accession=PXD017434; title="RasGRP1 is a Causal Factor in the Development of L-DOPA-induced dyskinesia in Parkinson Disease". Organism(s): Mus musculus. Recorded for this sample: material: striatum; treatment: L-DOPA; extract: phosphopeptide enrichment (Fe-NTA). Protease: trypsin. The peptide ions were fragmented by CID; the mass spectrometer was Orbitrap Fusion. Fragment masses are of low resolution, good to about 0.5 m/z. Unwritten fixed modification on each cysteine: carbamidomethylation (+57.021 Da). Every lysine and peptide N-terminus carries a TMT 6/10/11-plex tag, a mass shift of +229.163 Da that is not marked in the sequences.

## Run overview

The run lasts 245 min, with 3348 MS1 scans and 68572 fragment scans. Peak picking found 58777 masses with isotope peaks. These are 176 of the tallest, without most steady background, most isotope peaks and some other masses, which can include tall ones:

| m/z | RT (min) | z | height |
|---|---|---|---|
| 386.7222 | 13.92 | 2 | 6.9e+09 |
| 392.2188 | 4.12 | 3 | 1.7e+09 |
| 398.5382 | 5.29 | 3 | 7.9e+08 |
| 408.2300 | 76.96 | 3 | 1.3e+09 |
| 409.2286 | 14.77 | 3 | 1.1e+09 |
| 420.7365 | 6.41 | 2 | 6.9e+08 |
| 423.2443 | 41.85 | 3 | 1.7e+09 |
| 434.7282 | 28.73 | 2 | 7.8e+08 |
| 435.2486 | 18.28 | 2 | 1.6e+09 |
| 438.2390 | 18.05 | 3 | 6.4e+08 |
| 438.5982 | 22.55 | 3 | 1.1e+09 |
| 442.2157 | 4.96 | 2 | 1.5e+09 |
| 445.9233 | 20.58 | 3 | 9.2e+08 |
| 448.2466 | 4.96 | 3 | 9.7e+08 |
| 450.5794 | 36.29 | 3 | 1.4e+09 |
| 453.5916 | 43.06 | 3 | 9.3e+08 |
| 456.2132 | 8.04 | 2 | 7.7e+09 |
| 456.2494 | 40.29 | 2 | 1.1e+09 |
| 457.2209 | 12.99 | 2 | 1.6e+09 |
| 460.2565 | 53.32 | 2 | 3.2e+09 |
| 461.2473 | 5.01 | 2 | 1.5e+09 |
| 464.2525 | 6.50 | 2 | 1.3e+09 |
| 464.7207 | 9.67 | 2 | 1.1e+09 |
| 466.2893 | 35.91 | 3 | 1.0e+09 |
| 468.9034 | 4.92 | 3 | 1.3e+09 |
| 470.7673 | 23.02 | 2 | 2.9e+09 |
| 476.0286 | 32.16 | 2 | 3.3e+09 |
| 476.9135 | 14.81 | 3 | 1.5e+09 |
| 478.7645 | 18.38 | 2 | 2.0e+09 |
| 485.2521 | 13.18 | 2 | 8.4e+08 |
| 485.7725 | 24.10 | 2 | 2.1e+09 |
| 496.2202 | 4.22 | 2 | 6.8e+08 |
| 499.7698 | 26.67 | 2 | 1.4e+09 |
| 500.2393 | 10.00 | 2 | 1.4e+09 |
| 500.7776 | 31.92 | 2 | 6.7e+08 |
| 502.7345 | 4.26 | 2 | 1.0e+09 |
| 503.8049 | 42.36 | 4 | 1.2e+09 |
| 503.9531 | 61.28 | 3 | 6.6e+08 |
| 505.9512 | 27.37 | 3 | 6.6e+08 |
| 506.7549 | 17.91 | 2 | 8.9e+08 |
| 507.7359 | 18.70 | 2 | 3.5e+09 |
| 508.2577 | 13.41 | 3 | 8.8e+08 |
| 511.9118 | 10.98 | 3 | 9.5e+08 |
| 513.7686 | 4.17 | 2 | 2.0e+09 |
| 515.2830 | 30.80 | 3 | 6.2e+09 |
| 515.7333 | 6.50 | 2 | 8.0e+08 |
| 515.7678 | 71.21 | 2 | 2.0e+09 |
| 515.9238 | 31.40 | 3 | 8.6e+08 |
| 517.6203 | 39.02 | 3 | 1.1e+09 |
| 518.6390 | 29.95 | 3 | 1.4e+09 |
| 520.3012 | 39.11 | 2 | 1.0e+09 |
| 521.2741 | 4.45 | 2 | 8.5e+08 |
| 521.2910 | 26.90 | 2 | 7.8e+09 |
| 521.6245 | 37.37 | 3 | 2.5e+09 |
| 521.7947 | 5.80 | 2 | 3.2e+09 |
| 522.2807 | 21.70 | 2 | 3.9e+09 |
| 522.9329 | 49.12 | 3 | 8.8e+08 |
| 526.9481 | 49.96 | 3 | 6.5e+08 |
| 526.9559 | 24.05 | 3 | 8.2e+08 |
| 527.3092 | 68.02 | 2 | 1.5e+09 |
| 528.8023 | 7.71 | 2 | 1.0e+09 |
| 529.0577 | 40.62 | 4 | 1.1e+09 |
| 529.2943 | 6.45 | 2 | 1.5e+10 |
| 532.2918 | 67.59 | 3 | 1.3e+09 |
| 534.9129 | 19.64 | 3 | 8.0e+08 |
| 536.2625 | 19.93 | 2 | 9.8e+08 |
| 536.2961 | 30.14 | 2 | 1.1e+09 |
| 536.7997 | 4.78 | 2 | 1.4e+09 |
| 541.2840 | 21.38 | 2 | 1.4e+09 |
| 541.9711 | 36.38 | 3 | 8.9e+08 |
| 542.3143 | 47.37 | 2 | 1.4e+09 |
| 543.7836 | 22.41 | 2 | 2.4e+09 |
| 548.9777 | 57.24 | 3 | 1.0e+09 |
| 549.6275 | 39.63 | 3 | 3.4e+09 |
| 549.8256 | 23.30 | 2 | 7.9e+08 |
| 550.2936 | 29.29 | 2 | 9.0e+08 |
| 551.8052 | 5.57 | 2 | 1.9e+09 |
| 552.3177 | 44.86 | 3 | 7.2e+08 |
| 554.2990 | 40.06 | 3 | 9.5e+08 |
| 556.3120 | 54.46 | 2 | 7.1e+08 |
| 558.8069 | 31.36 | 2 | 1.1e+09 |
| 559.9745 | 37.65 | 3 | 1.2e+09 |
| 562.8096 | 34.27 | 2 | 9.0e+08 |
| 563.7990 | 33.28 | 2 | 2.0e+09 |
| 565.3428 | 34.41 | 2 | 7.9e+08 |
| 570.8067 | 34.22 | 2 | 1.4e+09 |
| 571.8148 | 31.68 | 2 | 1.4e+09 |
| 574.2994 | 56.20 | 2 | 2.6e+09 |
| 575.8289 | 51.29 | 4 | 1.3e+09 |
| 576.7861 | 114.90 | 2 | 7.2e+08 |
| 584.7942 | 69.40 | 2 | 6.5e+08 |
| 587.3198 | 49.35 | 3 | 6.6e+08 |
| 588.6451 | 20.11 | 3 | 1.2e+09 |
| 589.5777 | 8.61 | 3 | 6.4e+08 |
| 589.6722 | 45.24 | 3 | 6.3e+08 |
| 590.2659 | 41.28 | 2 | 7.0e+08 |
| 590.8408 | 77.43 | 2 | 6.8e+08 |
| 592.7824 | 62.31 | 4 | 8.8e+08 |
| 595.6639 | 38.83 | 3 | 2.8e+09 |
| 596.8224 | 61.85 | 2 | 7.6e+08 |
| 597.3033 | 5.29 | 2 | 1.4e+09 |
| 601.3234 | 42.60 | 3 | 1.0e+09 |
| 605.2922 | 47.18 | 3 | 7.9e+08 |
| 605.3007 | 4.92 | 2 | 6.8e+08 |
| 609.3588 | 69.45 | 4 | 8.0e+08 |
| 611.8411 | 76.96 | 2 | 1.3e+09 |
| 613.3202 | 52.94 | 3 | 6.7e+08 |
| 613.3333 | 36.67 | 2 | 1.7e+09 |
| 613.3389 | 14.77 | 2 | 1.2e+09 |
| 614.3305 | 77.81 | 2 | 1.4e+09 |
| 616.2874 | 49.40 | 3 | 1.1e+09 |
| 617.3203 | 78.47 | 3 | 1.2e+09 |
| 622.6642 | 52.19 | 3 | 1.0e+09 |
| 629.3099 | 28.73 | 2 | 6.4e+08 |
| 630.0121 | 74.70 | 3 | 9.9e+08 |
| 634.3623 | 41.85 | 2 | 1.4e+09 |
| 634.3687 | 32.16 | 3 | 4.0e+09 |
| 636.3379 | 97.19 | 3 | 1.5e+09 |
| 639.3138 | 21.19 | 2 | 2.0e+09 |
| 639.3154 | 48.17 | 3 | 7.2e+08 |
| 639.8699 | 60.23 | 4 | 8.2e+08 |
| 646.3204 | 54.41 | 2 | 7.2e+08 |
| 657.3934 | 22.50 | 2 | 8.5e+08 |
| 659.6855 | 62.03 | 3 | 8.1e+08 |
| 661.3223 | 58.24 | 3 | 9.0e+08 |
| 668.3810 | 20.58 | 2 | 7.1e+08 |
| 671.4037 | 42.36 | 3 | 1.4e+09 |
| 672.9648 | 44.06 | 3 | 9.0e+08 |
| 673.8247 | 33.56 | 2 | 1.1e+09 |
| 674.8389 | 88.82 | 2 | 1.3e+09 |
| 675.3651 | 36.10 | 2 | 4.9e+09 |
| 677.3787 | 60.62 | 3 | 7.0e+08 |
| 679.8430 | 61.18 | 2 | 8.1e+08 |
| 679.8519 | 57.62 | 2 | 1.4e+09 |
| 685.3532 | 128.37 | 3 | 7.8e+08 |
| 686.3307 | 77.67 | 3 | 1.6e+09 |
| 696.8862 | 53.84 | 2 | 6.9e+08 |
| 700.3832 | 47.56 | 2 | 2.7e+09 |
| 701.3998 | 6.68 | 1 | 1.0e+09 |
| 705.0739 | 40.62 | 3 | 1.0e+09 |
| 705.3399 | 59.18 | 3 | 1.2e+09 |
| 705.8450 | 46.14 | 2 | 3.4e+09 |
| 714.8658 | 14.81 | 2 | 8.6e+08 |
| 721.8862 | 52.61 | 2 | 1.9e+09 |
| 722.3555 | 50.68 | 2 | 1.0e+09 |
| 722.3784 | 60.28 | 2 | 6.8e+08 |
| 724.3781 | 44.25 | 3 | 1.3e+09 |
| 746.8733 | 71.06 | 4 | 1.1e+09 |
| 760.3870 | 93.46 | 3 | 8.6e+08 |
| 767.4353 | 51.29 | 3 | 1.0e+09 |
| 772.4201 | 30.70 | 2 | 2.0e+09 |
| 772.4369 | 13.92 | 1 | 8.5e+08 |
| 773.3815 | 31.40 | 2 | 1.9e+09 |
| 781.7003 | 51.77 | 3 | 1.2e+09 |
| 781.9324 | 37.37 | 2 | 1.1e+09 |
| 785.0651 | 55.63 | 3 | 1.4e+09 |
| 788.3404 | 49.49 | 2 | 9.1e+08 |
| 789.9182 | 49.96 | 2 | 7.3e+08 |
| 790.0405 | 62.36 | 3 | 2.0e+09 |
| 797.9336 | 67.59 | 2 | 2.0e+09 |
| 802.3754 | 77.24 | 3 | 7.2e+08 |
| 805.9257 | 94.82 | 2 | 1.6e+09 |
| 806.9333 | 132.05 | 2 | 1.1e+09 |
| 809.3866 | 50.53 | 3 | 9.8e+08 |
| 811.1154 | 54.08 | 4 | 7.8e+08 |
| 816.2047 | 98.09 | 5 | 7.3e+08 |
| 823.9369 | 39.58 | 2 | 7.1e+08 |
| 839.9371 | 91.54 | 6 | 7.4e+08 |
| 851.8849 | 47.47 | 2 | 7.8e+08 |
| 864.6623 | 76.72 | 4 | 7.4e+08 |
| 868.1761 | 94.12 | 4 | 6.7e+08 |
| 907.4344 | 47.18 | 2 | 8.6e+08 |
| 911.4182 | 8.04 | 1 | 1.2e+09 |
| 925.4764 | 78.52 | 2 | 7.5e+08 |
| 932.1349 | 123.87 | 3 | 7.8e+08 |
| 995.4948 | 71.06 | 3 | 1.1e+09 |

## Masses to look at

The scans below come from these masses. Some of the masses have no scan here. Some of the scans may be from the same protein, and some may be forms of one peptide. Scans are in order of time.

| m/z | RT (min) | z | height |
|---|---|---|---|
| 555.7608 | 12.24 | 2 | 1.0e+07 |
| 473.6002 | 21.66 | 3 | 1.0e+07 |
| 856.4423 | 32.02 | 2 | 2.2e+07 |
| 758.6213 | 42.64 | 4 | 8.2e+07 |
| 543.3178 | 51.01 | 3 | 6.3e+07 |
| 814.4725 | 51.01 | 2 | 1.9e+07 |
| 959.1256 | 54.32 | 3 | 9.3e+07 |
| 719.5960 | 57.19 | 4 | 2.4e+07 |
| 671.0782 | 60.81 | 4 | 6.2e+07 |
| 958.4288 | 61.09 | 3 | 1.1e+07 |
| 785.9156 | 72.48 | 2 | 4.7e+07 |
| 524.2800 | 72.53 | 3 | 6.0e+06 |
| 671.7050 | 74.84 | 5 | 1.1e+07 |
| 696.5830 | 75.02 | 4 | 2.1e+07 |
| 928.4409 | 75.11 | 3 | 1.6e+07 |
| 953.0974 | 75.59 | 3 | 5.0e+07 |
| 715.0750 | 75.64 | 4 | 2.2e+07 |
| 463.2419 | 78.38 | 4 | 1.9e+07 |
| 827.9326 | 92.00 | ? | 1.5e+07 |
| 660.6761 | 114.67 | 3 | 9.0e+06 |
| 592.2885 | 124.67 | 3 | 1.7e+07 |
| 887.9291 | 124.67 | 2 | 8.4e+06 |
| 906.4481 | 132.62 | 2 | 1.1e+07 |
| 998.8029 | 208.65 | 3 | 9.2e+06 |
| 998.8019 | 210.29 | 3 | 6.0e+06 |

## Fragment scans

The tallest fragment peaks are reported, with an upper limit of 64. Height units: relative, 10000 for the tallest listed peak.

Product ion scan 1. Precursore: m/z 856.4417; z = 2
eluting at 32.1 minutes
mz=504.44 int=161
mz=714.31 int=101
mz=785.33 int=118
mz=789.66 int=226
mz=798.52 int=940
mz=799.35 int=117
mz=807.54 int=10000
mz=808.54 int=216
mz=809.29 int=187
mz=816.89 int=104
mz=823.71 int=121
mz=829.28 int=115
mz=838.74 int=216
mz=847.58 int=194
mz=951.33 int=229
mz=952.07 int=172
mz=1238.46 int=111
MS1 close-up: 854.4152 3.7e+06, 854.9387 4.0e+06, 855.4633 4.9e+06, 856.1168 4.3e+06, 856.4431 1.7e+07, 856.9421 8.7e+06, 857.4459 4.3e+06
Peak identities: 807.54 = precursor-98^2+
Best match: ASHS[Phospho]TSQLSQK
Est. probability: 15%
Competing matches: ASHSTS[Phospho]QLSQK, probability 15%; ASHSTSQLS[Phospho]QK, probability 10%; AS[Phospho]HSTSQLSQK, probability 10%
From: WD repeat-containing protein 37 (Wdr37, Q8CBE3), if the peptide is right

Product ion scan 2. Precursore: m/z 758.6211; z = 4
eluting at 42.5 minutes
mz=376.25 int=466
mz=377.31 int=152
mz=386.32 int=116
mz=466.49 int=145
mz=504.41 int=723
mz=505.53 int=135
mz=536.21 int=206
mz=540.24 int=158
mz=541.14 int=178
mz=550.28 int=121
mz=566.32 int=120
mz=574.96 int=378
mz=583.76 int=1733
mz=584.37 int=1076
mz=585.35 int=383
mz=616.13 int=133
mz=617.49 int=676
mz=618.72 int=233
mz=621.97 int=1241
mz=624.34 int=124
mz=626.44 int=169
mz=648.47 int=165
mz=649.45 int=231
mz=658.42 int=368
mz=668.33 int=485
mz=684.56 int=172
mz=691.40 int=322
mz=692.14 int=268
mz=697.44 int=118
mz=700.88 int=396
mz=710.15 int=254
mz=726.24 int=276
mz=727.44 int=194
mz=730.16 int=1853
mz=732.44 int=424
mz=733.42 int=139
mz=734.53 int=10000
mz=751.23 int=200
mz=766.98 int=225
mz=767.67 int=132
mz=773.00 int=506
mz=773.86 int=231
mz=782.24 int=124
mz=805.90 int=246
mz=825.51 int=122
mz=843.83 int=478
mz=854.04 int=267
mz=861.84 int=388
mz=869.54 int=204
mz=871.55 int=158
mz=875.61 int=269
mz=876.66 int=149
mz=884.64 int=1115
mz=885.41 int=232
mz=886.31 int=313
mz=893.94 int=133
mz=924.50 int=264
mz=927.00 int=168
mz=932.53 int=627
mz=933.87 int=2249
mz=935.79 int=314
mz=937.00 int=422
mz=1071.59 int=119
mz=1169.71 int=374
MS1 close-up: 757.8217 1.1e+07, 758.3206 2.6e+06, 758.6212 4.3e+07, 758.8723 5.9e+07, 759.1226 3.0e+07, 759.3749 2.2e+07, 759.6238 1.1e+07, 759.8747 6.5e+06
Peak identities: 734.53 = precursor-98^4+ | 933.87 = b14^2+ | 583.76 = y8^2+ | 621.97 = y14^3+ | 884.64 = b14-98^2+ | 504.41 = y2 | 617.49 = y3 | 376.25 = y1 | 732.44 = y4 | 691.40 = b11-98^2+ | 869.54 = b5 | 377.31 = y1 iso1 | 733.42 = y4 iso1 | 505.53 = y2 iso1
Best match: RT[Phospho]QSSGQDGRPQEEPHAEDLQK
Est. probability: 45%
Competing matches: RTQS[Phospho]SGQDGRPQEEPHAEDLQK, probability 30%; RTQSS[Phospho]GQDGRPQEEPHAEDLQK, probability 25%
From: Phosphatidylinositol 4-phosphate 5-kinase type-1 gamma (Pip5k1c, O70161)

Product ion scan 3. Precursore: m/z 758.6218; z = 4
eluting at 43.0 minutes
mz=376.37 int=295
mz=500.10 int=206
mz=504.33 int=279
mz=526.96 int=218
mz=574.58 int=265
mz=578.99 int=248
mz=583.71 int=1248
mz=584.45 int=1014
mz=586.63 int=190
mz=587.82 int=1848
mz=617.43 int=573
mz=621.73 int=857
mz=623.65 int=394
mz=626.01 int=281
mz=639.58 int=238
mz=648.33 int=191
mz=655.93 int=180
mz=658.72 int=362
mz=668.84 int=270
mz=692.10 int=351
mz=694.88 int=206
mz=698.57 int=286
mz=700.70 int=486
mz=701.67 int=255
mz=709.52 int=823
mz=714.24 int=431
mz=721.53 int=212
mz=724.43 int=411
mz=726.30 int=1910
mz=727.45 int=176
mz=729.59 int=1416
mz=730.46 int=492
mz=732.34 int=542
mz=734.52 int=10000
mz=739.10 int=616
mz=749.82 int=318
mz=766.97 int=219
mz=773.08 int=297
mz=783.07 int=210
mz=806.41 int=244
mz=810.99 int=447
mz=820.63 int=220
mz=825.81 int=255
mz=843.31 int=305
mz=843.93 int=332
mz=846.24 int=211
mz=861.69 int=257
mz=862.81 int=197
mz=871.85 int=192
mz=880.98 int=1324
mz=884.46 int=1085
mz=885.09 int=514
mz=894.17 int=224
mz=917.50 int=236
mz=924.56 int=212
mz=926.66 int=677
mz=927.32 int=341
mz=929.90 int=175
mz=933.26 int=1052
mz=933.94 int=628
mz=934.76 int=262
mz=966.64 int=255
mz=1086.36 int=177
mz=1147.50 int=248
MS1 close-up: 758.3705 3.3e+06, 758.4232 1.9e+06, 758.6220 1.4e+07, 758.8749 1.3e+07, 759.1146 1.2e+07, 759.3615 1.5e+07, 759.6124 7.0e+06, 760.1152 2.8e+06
Peak identities: 734.52 = precursor-98^4+ | 583.71 = y8^2+ | 884.46 = b14-98^2+ | 933.26 = b15-98^2+ or b14^2+ | 621.73 = y14^3+ | 617.43 = y3 | 376.37 = y1 | 504.33 = y2
Best match: RTQSS[Phospho]GQDGRPQEEPHAEDLQK
Est. probability: 40%
Competing matches: RTQS[Phospho]SGQDGRPQEEPHAEDLQK, probability 35%; RT[Phospho]QSSGQDGRPQEEPHAEDLQK, probability 20%
From: Phosphatidylinositol 4-phosphate 5-kinase type-1 gamma (Pip5k1c, O70161)

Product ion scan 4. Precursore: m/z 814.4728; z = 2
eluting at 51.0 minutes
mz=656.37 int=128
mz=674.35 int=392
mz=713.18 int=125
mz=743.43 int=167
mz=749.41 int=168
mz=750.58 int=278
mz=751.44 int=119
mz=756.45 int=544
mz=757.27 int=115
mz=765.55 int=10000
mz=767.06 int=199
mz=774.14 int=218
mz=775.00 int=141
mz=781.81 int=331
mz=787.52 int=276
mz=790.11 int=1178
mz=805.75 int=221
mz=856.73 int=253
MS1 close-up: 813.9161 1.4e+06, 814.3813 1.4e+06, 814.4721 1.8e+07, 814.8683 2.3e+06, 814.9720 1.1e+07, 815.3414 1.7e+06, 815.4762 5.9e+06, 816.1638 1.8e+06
Peak identities: 765.55 = precursor-98^2+ | 674.35 = y4 | 787.52 = y5 | 743.43 = b3-98
Best match: KS[Phospho]SLPNSK
Est. probability: 55%
Competing matches: KSS[Phospho]LPNSK, probability 30%
From: Receptor-type tyrosine-protein phosphatase delta (Ptprd, Q64487)

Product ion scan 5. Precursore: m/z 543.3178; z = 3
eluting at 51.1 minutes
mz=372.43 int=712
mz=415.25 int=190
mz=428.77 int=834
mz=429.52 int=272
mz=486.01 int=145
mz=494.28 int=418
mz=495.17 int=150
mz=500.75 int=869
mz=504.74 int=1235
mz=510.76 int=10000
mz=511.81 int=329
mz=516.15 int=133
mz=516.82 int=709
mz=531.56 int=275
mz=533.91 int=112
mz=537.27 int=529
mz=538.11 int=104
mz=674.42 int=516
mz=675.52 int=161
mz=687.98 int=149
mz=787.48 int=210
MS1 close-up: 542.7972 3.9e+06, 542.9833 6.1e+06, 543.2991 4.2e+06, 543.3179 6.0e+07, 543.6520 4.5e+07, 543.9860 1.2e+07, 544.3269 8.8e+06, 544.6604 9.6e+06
Peak identities: 510.76 = precursor-98^3+ | 428.77 = b4-98^2+ or y6-18^2+ | 372.43 = b3-98^2+ | 674.42 = y4 | 787.48 = y5 | 675.52 = y4 iso1
Best match: KS[Phospho]SLPNSK
Est. probability: 65%
Competing matches: KSS[Phospho]LPNSK, probability 20%
From: Receptor-type tyrosine-protein phosphatase delta (Ptprd, Q64487)

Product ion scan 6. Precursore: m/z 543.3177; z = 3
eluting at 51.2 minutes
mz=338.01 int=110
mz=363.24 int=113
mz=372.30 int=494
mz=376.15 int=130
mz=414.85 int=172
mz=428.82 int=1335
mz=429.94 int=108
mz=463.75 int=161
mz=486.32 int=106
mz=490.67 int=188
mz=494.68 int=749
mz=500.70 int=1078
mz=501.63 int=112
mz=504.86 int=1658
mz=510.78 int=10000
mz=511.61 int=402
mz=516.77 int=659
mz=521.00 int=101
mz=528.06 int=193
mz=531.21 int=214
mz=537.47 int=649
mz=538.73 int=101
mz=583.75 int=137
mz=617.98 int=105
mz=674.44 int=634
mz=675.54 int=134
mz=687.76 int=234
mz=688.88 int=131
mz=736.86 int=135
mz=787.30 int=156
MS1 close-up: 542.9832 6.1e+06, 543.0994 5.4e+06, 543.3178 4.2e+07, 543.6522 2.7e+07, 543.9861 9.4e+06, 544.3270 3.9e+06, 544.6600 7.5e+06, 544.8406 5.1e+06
Peak identities: 510.78 = precursor-98^3+ | 428.82 = b4-98^2+ or y6-18^2+ | 537.47 = precursor-18^3+ | 674.44 = y4 | 372.30 = b3-98^2+ | 675.54 = y4 iso1
Best match: KS[Phospho]SLPNSK
Est. probability: 80%
Competing matches: KSS[Phospho]LPNSK, probability 20%
From: Receptor-type tyrosine-protein phosphatase delta (Ptprd, Q64487)

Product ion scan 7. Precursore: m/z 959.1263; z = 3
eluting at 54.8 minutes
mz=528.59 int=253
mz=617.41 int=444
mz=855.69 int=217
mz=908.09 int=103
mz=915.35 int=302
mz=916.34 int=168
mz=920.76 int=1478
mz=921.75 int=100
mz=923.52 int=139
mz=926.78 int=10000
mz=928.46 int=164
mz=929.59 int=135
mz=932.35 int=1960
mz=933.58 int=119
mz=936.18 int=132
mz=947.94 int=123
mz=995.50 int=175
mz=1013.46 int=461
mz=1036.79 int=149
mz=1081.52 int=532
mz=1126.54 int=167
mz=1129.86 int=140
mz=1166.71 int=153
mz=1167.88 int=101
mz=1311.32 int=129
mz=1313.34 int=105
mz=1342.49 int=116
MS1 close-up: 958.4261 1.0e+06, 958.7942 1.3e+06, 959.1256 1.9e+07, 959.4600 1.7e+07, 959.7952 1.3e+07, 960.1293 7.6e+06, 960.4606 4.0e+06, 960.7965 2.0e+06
Peak identities: 926.78 = precursor-98^3+ | 932.35 = y6 or y14^2+ | 1013.46 = b7 | 617.41 = y3 | 915.35 = b7-98 | 916.34 = b7-98 iso1
Best match: TQS[Phospho]SGQDGRPQEEPHAEDLQK
Est. probability: 40%
Competing matches: TQSS[Phospho]GQDGRPQEEPHAEDLQK, probability 25%; T[Phospho]QSSGQDGRPQEEPHAEDLQK, probability 20%
From: Phosphatidylinositol 4-phosphate 5-kinase type-1 gamma (Pip5k1c, O70161)

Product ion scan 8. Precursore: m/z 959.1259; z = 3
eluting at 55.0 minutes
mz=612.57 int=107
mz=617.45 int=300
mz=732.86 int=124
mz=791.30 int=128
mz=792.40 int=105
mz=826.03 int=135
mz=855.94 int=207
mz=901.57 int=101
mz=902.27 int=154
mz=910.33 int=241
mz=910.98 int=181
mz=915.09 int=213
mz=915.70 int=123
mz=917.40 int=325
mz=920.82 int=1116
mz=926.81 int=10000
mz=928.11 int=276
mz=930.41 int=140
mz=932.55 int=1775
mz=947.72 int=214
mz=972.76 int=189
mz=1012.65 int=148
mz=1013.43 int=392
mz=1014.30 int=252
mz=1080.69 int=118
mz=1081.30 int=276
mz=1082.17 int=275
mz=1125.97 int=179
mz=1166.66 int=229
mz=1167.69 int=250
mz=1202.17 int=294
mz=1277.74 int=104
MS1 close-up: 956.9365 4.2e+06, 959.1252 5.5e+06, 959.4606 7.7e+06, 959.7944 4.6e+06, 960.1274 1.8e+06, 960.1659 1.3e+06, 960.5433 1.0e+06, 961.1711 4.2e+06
Peak identities: 926.81 = precursor-98^3+ | 932.55 = y6 | 1013.43 = b7 | 617.45 = y3 | 1081.30 = b18-98^2+ | 1014.30 = b7 iso1 | 1166.66 = y8
Best match: TQSS[Phospho]GQDGRPQEEPHAEDLQK
Est. probability: 35%
Competing matches: TQS[Phospho]SGQDGRPQEEPHAEDLQK, probability 35%; T[Phospho]QSSGQDGRPQEEPHAEDLQK, probability 20%
From: Phosphatidylinositol 4-phosphate 5-kinase type-1 gamma (Pip5k1c, O70161)

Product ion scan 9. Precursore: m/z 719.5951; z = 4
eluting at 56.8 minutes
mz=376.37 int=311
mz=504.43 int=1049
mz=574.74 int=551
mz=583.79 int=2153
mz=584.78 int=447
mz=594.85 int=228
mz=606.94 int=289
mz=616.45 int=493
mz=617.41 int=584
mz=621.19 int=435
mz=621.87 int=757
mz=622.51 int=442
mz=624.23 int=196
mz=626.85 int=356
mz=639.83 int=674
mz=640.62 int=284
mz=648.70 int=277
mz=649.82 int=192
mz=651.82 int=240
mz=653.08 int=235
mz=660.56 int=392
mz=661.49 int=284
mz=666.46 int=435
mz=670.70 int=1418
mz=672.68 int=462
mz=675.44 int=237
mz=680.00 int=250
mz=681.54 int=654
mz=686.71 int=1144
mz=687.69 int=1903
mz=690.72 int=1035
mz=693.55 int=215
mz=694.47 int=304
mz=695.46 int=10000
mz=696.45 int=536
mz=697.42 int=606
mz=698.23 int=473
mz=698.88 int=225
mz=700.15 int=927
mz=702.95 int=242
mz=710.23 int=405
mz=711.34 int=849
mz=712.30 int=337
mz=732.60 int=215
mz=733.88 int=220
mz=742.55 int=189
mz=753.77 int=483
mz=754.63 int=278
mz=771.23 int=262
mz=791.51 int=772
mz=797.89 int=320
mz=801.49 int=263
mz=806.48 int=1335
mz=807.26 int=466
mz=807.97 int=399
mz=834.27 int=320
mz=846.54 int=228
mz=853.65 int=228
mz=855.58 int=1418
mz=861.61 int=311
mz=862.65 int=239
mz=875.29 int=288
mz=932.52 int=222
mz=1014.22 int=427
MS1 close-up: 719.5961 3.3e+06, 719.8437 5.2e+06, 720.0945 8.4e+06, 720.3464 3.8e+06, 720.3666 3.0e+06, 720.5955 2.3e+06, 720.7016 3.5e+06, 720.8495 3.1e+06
Peak identities: 695.46 = precursor-98^4+ | 583.79 = y8^2+ | 855.58 = b13^2+ | 806.48 = b13-98^2+ or y19^3+ | 504.43 = y2 | 617.41 = y3 | 376.37 = y1 | 861.61 = y5 | 932.52 = y6
Best match: TQSS[Phospho]GQDGRPQEEPHAEDLQK
Est. probability: 40%
Competing matches: TQS[Phospho]SGQDGRPQEEPHAEDLQK, probability 35%; T[Phospho]QSSGQDGRPQEEPHAEDLQK, probability 25%
From: Phosphatidylinositol 4-phosphate 5-kinase type-1 gamma (Pip5k1c, O70161)

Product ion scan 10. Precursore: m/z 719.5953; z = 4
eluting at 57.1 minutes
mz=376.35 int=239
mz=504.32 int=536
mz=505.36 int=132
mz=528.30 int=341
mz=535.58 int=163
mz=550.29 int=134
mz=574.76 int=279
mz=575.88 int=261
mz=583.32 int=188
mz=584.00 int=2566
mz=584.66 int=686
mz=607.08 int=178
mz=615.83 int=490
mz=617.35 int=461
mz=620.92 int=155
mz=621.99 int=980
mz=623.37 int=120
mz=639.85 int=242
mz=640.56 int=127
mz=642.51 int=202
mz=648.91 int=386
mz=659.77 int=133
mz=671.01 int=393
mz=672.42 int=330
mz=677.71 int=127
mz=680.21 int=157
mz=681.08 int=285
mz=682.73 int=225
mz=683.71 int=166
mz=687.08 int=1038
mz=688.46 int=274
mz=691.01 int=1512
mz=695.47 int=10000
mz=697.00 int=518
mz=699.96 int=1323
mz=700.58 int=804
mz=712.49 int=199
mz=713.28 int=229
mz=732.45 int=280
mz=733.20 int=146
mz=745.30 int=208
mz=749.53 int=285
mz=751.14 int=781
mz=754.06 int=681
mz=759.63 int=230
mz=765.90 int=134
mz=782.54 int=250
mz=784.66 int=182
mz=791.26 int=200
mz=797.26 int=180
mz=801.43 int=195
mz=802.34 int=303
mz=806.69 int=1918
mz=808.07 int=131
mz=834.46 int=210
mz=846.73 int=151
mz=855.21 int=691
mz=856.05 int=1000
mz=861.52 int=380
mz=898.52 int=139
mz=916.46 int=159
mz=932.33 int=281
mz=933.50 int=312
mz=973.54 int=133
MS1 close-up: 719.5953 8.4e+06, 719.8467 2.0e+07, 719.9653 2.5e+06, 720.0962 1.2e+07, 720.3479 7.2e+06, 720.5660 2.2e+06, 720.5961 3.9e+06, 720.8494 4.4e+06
Peak identities: 695.47 = precursor-98^4+ | 584.00 = y8^2+ | 806.69 = b13-98^2+ | 621.99 = y14^3+ | 504.32 = y2 | 617.35 = y3 | 861.52 = y5 | 528.30 = b3-98 | 732.45 = y4 | 376.35 = y1 | 713.28 = b4 | 505.36 = y2 iso1
Best match: T[Phospho]QSSGQDGRPQEEPHAEDLQK
Est. probability: 40%
Competing matches: TQS[Phospho]SGQDGRPQEEPHAEDLQK, probability 35%; TQSS[Phospho]GQDGRPQEEPHAEDLQK, probability 20%
From: Phosphatidylinositol 4-phosphate 5-kinase type-1 gamma (Pip5k1c, O70161)

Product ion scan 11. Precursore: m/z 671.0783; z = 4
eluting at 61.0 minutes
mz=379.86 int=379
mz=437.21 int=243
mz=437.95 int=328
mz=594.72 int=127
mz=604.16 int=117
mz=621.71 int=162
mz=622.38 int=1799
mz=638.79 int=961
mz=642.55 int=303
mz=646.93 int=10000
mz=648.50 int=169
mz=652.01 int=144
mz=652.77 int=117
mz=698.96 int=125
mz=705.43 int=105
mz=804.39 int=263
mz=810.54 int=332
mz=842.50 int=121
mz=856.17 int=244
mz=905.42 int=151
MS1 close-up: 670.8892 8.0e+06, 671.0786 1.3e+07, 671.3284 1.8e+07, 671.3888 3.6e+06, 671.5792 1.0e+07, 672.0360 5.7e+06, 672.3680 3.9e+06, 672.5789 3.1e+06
Peak identities: 646.93 = precursor-98^4+ | 622.38 = y9-98^2+ | 379.86 = y4^2+ | 856.17 = b12-98^2+ | 437.21 = y5^2+
Best match: SSSFSEEKGES[Phospho]DDEKPR
Est. probability: 40%
Competing matches: SSSFS[Phospho]EEKGESDDEKPR, probability 15%; SSS[Phospho]FSEEKGESDDEKPR, probability 5%; SS[Phospho]SFSEEKGESDDEKPR, probability 5%
From: Apoptotic chromatin condensation inducer in the nucleus (Acin1, Q9JIX8), if the peptide is right

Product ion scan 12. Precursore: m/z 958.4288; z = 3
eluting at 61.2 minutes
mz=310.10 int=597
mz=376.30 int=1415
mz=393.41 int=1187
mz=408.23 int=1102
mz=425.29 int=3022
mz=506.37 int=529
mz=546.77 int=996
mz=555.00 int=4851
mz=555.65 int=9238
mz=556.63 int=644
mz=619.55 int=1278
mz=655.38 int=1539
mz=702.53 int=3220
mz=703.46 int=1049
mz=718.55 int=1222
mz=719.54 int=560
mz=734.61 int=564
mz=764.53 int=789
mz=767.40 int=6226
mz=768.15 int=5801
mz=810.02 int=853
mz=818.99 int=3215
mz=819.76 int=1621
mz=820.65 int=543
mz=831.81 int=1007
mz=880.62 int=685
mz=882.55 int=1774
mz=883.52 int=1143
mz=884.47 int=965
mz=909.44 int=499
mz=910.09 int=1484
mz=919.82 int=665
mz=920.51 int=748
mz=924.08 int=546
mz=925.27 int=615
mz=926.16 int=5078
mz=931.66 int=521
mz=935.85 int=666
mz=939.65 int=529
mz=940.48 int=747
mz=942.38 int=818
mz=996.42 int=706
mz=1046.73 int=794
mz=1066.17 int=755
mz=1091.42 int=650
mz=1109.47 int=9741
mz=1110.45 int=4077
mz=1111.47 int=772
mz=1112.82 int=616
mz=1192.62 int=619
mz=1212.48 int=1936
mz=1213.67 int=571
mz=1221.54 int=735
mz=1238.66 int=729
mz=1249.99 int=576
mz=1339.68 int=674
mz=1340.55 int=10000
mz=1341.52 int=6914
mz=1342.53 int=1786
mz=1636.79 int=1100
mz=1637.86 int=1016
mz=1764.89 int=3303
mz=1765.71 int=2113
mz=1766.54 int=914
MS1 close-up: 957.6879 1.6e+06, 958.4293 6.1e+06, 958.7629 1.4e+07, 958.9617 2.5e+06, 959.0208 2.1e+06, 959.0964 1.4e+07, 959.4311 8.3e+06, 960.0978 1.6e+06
Peak identities: 1340.55 = b9 | 1109.47 = y7 | 555.65 = y7^2+ | 1341.52 = b9 iso1 | 767.40 = y11^2+ | 926.16 = precursor-98^3+ | 1110.45 = y7 iso1 | 1764.89 = b13 | 702.53 = y4 | 818.99 = b12^2+ | 1765.71 = b13 iso1 | 1212.48 = b8 | 882.55 = b5 | 376.30 = y1 | 619.55 = y8^2+ | 718.55 = y11-98^2+ | 393.41 = y5-98^2+ | 883.52 = y5 | 1636.79 = b12 | 703.46 = y4 iso1 | 1637.86 = b12 iso1 | 831.81 = y12^2+ | 810.02 = b12-18^2+ | 1213.67 = b8 iso1 | 939.65 = y14^2+ | 506.37 = y7-98^2+ | 931.66 = b14^2+
Best match: SEM[Oxidation]CENSEQPQAQPET[Phospho]PTQK
Est. probability: 98%
Competing matches: none
From: Reticulon-3 (Rtn3, Q9ES97)

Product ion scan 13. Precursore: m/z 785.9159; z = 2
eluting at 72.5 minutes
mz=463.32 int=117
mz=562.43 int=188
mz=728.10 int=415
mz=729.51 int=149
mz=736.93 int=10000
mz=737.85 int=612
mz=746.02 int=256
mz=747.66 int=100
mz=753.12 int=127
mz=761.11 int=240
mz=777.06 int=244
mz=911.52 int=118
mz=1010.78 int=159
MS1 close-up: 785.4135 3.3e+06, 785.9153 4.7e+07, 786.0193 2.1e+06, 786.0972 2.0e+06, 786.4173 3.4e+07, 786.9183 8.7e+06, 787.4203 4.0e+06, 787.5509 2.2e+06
Peak identities: 736.93 = precursor-98^2+ | 777.06 = precursor-18^2+ | 562.43 = y3 | 1010.78 = b8-98 | 911.52 = b7-98 | 463.32 = y2
Best match: AGQENIS[Phospho]VSK
Est. probability: 90%
Competing matches: none
From: Sodium/potassium-transporting ATPase subunit alpha-2 (Atp1a2, Q6PIE5)

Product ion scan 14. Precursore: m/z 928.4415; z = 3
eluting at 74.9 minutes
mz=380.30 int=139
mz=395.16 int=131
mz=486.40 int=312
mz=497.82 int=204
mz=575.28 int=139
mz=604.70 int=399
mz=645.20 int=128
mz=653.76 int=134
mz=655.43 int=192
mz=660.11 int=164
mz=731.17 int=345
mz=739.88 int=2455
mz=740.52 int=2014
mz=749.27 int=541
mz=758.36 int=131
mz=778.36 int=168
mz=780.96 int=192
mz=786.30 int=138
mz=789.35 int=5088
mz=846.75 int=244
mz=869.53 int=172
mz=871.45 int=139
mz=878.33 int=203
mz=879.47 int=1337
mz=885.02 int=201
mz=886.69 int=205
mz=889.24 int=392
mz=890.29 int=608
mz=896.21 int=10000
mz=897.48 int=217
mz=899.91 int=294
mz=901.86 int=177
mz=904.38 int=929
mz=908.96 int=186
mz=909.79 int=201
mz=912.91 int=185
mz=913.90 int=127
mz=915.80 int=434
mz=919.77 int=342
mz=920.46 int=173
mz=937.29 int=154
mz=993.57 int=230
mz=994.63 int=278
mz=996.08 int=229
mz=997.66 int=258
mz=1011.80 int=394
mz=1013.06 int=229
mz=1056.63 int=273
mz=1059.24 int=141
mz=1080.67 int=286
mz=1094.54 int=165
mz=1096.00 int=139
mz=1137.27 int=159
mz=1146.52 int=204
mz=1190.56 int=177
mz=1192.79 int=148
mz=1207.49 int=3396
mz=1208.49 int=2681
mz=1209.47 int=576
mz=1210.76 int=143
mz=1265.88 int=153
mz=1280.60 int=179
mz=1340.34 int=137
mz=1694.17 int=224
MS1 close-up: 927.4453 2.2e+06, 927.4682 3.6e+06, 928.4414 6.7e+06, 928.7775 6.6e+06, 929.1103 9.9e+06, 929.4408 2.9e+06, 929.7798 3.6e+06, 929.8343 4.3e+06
Peak identities: 896.21 = precursor-98^3+ | 789.35 = b10^2+ or y15-98^2+ | 1207.49 = y11 | 1208.49 = y11 iso1 | 739.88 = b10-98^2+ | 1011.80 = b5 | 1080.67 = a6 | 994.63 = b5-17 | 1146.52 = b18-98^2+
Best match: KSISHPES[Phospho]GDPPTMAEGEGYR
Est. probability: 60%
Competing matches: KSIS[Phospho]HPESGDPPTMAEGEGYR, probability 20%; KS[Phospho]ISHPESGDPPTMAEGEGYR, probability 10%
From: Acyl-coenzyme A thioesterase 11 (Acot11, Q8VHQ9)

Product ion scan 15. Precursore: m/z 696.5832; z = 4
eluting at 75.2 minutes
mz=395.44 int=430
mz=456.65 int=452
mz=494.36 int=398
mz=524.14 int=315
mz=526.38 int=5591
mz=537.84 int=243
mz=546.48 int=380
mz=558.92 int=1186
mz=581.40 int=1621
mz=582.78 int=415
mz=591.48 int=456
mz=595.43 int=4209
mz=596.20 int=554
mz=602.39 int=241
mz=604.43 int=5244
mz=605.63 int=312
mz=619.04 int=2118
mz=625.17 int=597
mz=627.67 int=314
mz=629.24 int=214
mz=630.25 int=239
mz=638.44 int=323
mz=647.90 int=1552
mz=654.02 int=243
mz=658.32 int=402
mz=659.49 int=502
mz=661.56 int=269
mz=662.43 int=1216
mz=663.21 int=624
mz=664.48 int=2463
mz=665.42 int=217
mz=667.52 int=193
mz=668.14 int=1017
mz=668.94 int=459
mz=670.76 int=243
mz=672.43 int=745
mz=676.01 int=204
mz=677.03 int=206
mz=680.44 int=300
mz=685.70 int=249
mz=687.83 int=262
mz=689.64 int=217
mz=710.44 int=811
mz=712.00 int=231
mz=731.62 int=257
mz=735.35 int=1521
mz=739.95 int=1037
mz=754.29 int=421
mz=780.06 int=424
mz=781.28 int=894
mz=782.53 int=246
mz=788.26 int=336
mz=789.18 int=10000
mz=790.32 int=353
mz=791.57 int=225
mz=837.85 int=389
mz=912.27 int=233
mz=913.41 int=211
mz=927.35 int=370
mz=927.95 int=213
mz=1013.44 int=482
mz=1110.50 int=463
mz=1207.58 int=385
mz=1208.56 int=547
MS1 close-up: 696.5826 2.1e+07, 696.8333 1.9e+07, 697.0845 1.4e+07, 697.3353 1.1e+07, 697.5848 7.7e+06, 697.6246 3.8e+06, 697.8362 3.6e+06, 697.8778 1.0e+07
Peak identities: 789.18 = b10^2+ | 526.38 = b10^3+ or b11-98^3+ | 604.43 = y11^2+ | 581.40 = y5 | 735.35 = b16^3+ | 558.92 = b11^3+ | 739.95 = b10-98^2+ | 781.28 = y7 | 710.44 = y6 | 1013.44 = y9 | 1110.50 = y10 | 1207.58 = y11 | 524.14 = y4 | 654.02 = b8-98^2+ | 912.27 = y8
Best match: KSIS[Phospho]HPESGDPPTMAEGEGYR
Est. probability: 55%
Competing matches: KS[Phospho]ISHPESGDPPTMAEGEGYR, probability 25%; KSISHPES[Phospho]GDPPTMAEGEGYR, probability 20%
From: Acyl-coenzyme A thioesterase 11 (Acot11, Q8VHQ9)

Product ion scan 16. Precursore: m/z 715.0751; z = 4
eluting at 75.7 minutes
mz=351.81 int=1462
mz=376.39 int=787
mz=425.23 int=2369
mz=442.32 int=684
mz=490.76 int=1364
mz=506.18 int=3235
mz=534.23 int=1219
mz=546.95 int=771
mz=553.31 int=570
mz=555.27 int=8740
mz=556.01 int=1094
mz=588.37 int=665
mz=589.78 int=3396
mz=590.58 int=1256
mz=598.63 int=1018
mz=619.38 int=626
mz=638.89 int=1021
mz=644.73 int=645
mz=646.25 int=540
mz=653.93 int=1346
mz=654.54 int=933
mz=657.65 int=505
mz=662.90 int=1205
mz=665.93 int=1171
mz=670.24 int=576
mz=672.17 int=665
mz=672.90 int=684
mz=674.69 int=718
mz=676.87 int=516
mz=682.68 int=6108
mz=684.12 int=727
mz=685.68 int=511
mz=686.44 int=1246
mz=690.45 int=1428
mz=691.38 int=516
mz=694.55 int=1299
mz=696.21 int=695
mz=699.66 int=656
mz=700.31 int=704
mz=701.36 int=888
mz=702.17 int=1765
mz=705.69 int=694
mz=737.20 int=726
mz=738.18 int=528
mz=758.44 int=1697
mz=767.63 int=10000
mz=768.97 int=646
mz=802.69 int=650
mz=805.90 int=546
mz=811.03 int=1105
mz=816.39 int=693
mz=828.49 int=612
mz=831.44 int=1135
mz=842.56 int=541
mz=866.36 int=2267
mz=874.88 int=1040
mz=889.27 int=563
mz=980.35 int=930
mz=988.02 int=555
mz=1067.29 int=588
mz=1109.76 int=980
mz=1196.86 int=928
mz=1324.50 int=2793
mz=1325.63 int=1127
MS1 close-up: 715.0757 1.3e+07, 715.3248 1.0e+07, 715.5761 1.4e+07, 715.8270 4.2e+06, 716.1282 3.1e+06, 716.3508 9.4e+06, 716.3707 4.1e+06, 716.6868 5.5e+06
Relative to scan 12, this peptide measures about 15.99 Da lighter. Shared peaks include scan 12's y1, y7, y7^2+, y8^2+, y11^2+ and y12^2+. Shifted by that mass, divided by the ion's charge: scan 12's b9 to 1324.50, b12^2+ to 811.03.
Peak identities: 767.63 = y11^2+ | 555.27 = y7^2+ | 506.18 = y7-98^2+ | 1324.50 = b9 | 702.17 = y4 or b10-18^2+ | 758.44 = y11-18^2+ | 351.81 = y4^2+ | 490.76 = b6^2+ | 534.23 = b7^2+ | 662.90 = b9^2+ | 831.44 = y12^2+ | 1325.63 = b9 iso1 | 811.03 = b12^2+ | 874.88 = b13^2+ | 1109.76 = y7 | 980.35 = b6 | 376.39 = y1 | 737.20 = b4 | 442.32 = y5^2+ | 588.37 = y3-17 | 619.38 = y8^2+ | 1067.29 = b7
Best match: SEMCENSEQPQAQPET[Phospho]PTQK
Est. probability: 99%
Competing matches: none
From: Reticulon-3 (Rtn3, Q9ES97)

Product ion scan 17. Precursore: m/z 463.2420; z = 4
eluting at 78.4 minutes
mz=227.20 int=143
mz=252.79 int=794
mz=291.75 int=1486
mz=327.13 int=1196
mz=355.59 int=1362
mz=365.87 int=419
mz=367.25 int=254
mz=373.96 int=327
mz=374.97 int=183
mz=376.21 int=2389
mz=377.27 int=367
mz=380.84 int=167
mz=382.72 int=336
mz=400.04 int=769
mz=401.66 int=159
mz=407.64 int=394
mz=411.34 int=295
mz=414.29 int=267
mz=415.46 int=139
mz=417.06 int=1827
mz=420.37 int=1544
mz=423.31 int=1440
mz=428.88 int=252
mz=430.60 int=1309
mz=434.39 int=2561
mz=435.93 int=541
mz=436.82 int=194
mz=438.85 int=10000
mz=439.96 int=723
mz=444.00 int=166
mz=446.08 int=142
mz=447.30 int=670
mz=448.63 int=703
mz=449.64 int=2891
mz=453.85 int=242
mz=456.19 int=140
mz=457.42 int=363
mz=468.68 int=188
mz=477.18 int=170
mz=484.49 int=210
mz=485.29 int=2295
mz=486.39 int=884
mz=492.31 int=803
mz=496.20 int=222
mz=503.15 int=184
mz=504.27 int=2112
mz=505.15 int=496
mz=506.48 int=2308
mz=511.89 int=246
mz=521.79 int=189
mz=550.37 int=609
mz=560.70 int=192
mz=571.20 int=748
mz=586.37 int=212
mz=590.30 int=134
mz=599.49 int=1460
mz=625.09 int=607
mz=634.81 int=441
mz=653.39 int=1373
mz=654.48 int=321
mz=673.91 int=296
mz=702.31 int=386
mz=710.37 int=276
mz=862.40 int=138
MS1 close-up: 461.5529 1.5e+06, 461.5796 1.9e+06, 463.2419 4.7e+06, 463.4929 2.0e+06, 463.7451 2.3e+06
Peak identities: 438.85 = precursor-98^4+ | 376.21 = y1 | 506.48 = y8^2+ | 485.29 = b3 | 504.27 = y3 | 420.37 = b7^2+ | 291.75 = b4^2+ | 599.49 = y10^2+ | 653.39 = b5 | 327.13 = b5^2+ | 486.39 = b3 iso1 | 447.30 = y2 | 550.37 = y10-98^2+ | 505.15 = y3 iso1 | 702.31 = b13^2+ | 377.27 = y1 iso1 | 654.48 = b5 iso1 | 673.91 = b12^2+ | 710.37 = b6 | 428.88 = y7-98^2+ | 511.89 = b10-98^2+
Best match: AALPAGEGGS[Phospho]PEGAK
Est. probability: 99%
Competing matches: none
From: Amphiphysin (Amph, Q7TQF7)

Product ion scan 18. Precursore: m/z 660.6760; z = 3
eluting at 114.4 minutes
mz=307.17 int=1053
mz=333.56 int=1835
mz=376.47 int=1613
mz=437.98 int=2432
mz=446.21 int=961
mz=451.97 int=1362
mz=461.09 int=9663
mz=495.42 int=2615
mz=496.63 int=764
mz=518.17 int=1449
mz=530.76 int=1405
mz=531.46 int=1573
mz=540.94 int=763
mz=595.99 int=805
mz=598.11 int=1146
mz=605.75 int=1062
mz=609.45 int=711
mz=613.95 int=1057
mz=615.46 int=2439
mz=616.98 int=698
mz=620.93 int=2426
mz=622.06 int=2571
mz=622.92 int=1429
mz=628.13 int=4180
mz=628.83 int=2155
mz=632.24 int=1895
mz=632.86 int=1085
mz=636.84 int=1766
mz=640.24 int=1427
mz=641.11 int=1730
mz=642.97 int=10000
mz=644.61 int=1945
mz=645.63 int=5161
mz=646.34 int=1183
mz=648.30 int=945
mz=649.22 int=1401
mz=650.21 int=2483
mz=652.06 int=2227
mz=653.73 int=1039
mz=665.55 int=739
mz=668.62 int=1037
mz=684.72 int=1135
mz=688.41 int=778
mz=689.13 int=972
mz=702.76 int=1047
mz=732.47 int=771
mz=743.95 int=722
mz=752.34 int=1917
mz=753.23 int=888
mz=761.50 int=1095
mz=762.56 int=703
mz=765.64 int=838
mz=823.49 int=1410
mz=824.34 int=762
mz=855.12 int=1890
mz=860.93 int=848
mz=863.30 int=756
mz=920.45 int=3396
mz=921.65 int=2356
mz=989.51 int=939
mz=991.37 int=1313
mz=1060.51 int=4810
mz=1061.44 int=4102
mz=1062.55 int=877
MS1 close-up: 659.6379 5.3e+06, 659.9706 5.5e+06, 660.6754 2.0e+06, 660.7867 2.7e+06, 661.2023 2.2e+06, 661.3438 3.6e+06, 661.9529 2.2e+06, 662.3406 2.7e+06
Peak identities: 461.09 = y9^2+ | 1060.51 = b8 | 628.13 = precursor-98^3+ | 1061.44 = b8 iso1 | 920.45 = y9 | 921.65 = y9 iso1 | 752.34 = y7 | 855.12 = b15^2+ | 823.49 = y8 | 530.76 = b8^2+ or b9-98^2+ | 991.37 = y10 | 761.50 = b5 | 648.30 = b4 | 989.51 = b7 | 753.23 = y7 iso1 | 824.34 = y8 iso1 | 665.55 = y6 | 609.45 = b11-98^2+ | 762.56 = b5 iso1
Best match: GS[Phospho]PPLLDAPASPPQAPR
Est. probability: 90%
Competing matches: none
From: Membrane-associated phosphatidylinositol transfer protein 3 (Pitpnm3, Q3UHE1)

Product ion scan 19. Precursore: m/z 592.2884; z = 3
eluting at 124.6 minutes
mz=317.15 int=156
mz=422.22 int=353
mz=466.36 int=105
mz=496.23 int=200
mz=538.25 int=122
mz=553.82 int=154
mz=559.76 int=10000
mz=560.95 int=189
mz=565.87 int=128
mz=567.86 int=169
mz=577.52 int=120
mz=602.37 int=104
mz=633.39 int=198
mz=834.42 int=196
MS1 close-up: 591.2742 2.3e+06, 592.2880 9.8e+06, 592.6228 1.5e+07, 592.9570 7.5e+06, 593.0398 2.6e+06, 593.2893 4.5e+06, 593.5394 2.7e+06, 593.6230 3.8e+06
Peak identities: 559.76 = precursor-98^3+ | 422.22 = y7^2+ | 496.23 = y4
Best match: SWVYS[Phospho]PLHYSAR
Est. probability: 90%
Competing matches: none
From: Phosphatidylinositol 4-phosphate 5-kinase type-1 gamma (Pip5k1c, O70161)

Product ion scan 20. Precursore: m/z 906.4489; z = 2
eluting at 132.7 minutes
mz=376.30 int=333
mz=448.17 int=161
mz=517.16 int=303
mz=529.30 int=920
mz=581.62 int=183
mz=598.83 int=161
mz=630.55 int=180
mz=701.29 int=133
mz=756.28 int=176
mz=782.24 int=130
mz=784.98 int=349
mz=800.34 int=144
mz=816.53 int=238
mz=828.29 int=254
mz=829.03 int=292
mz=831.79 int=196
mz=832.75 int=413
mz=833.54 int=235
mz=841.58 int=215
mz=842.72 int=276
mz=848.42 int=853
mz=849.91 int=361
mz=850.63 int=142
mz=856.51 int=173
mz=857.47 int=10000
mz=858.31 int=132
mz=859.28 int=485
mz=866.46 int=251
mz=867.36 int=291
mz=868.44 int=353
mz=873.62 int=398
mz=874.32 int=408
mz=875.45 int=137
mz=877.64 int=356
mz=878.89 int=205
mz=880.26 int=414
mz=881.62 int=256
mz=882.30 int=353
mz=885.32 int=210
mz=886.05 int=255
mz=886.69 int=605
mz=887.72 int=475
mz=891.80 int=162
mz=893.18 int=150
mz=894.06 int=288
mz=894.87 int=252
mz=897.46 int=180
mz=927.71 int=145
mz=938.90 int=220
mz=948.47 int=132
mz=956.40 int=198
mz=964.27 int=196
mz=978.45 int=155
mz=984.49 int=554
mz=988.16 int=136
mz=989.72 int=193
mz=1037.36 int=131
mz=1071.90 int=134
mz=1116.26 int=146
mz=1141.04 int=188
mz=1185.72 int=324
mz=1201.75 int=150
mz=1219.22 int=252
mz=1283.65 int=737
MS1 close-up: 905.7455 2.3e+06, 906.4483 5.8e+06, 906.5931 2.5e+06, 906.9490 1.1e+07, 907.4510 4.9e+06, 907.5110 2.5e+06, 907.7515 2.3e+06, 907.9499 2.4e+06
Peak identities: 857.47 = precursor-98^2+ | 529.30 = y5 | 1283.65 = b10 | 886.69 = b7-98 | 984.49 = b7 | 1185.72 = b10-98 | 517.16 = b3-98 | 885.32 = a6
Best match: AFS[Phospho]IQGAPSDSGPLR
Est. probability: 95%
Competing matches: none
From: Amphiphysin (Amph, Q7TQF7)

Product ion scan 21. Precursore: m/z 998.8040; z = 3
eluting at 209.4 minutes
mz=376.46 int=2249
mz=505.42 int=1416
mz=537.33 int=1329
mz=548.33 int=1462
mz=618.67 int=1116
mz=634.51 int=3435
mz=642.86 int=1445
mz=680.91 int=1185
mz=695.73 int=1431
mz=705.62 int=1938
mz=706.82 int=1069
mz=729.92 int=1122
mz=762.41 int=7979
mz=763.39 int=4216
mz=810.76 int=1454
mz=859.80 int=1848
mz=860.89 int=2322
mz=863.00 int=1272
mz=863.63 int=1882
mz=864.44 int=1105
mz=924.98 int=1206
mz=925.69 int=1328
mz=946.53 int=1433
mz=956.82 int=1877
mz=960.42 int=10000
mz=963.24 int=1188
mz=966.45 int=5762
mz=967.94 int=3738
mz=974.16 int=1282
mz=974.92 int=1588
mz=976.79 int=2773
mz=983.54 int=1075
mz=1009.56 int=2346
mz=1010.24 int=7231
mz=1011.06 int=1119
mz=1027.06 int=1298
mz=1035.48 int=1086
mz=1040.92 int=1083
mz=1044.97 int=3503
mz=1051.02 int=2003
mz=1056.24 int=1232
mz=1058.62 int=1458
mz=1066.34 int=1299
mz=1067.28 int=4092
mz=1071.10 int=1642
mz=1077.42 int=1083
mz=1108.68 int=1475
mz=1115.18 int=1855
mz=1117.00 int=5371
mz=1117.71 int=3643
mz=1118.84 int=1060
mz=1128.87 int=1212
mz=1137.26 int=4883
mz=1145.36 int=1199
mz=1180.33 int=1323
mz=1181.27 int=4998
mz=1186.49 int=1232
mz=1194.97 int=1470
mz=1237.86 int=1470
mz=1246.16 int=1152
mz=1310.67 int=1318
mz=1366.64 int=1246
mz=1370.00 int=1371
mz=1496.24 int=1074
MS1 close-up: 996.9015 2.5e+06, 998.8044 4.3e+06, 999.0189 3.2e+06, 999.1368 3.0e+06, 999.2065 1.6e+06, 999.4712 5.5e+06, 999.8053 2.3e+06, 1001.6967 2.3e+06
Peak identities: 960.42 = b15^2+ | 762.41 = y5 | 1010.24 = b16^2+ | 966.45 = precursor-98^3+ | 1117.00 = b18^2+ | 1181.27 = b20^2+ | 763.39 = y5 iso1 | 634.51 = y3 | 976.79 = y7 | 1009.56 = b7 | 376.46 = y1 | 705.62 = y4 | 863.63 = y6 | 859.80 = b13^2+ | 810.76 = b13-98^2+ | 505.42 = y2 | 1128.87 = y9-18 | 924.98 = b14^2+ | 864.44 = y6 iso1
Best match: YVEDTDGSS[Phospho]PEDLMAVLTGAEEK
Est. probability: 70%
Competing matches: YVEDTDGS[Phospho]SPEDLMAVLTGAEEK, probability 15%
From: Reticulon-3 (Rtn3, Q9ES97)

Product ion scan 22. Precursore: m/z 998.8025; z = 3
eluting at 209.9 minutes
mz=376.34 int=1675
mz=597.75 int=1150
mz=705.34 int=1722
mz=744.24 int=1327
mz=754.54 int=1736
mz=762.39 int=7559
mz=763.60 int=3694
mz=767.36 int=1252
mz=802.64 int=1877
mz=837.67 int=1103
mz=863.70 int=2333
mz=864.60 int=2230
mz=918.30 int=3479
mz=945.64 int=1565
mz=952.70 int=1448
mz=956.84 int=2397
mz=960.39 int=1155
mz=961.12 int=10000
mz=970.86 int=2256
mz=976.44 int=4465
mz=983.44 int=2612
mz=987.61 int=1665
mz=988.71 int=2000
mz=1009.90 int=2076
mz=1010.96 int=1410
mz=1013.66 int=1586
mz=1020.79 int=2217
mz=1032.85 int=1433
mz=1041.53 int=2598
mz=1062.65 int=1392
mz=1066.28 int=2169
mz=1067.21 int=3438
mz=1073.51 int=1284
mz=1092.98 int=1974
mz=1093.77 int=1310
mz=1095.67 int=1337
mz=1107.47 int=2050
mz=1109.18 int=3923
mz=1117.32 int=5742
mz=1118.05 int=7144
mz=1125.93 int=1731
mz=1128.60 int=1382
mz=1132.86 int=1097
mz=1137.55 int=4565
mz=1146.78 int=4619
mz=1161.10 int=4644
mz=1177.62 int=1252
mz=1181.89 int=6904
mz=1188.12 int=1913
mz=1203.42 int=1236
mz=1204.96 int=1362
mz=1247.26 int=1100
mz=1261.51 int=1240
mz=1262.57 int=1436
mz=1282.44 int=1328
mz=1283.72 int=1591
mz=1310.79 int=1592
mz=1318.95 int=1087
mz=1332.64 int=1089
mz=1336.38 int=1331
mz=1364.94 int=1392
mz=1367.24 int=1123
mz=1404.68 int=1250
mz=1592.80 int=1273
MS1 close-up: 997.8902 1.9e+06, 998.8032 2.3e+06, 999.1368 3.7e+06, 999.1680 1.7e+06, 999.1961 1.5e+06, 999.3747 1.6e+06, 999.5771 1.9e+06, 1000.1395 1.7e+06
Peak identities: 762.39 = y5 | 1117.32 = b18^2+ | 1146.78 = y9 | 976.44 = y7 | 863.70 = y6 | 705.34 = y4 | 376.34 = y1 | 952.70 = b6 | 1262.57 = b10-98 | 1261.51 = b22-98^2+ | 1203.42 = y21-98^2+ | 960.39 = b15^2+ | 837.67 = b5 | 1332.64 = a10
Best match: YVEDTDGSS[Phospho]PEDLMAVLTGAEEK
Est. probability: 70%
Competing matches: YVEDTDGS[Phospho]SPEDLMAVLTGAEEK, probability 15%; YVEDT[Phospho]DGSSPEDLMAVLTGAEEK, probability 10%
From: Reticulon-3 (Rtn3, Q9ES97)

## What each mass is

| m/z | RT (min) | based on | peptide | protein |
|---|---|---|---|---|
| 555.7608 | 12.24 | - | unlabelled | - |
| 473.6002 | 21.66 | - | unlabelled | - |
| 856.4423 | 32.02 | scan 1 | ASHS[Phospho]TSQLSQK (only a guess) | Wdr37, if the peptide is right |
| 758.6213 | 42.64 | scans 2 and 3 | RT[Phospho]QSSGQDGRPQEEPHAEDLQK (site uncertain) | Pip5k1c |
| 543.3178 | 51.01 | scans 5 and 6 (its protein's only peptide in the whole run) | KS[Phospho]SLPNSK (site uncertain) | Ptprd (rests on one peptide) |
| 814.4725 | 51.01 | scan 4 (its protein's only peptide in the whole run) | KS[Phospho]SLPNSK (site uncertain) | Ptprd (rests on one peptide) |
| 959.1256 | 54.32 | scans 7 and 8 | TQS[Phospho]SGQDGRPQEEPHAEDLQK (site uncertain) | Pip5k1c |
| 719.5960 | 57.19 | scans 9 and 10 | TQSS[Phospho]GQDGRPQEEPHAEDLQK (site uncertain) | Pip5k1c |
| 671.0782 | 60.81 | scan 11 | SSSFSEEKGES[Phospho]DDEKPR (only a guess) | Acin1, if the peptide is right |
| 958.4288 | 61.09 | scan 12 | SEM[Oxidation]CENSEQPQAQPET[Phospho]PTQK | Rtn3 |
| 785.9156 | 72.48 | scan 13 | AGQENIS[Phospho]VSK | Atp1a2 |
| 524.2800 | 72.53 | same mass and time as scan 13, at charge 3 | AGQENIS[Phospho]VSK | Atp1a2 |
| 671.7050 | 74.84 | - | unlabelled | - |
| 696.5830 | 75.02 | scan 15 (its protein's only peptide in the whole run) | KSIS[Phospho]HPESGDPPTMAEGEGYR (site uncertain) | Acot11 (rests on one peptide) |
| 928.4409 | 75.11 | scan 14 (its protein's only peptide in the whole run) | KSISHPES[Phospho]GDPPTMAEGEGYR (site uncertain) | Acot11 (rests on one peptide) |
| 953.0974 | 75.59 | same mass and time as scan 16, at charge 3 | SEMCENSEQPQAQPET[Phospho]PTQK | Rtn3 |
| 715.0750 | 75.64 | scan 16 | SEMCENSEQPQAQPET[Phospho]PTQK | Rtn3 |
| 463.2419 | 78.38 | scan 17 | AALPAGEGGS[Phospho]PEGAK | Amph |
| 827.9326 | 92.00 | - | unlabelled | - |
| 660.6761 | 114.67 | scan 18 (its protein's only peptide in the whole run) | GS[Phospho]PPLLDAPASPPQAPR | Pitpnm3 (rests on one peptide) |
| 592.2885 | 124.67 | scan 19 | SWVYS[Phospho]PLHYSAR | Pip5k1c |
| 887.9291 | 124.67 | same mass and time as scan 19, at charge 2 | SWVYS[Phospho]PLHYSAR | Pip5k1c |
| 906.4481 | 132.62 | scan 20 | AFS[Phospho]IQGAPSDSGPLR | Amph |
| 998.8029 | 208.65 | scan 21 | YVEDTDGSS[Phospho]PEDLMAVLTGAEEK (site uncertain) | Rtn3 |
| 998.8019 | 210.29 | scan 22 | YVEDTDGSS[Phospho]PEDLMAVLTGAEEK (site uncertain) | Rtn3 |

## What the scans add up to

- Scans 2, 3, 7, 8, 9, 10 and 19: 3 peptides of Phosphatidylinositol 4-phosphate 5-kinase type-1 gamma (Pip5k1c, O70161). These scans cover residues 551-572 and 641-652 of its 661 residues.
- Scans 12, 16, 21 and 22: 2 peptides of Reticulon-3 (Rtn3, Q9ES97). These scans cover residues 509-528 and 589-611 of its 964 residues.
- Scans 17 and 20: 2 peptides of Amphiphysin (Amph, Q7TQF7). These scans cover residues 242-256 and 491-505 of its 686 residues.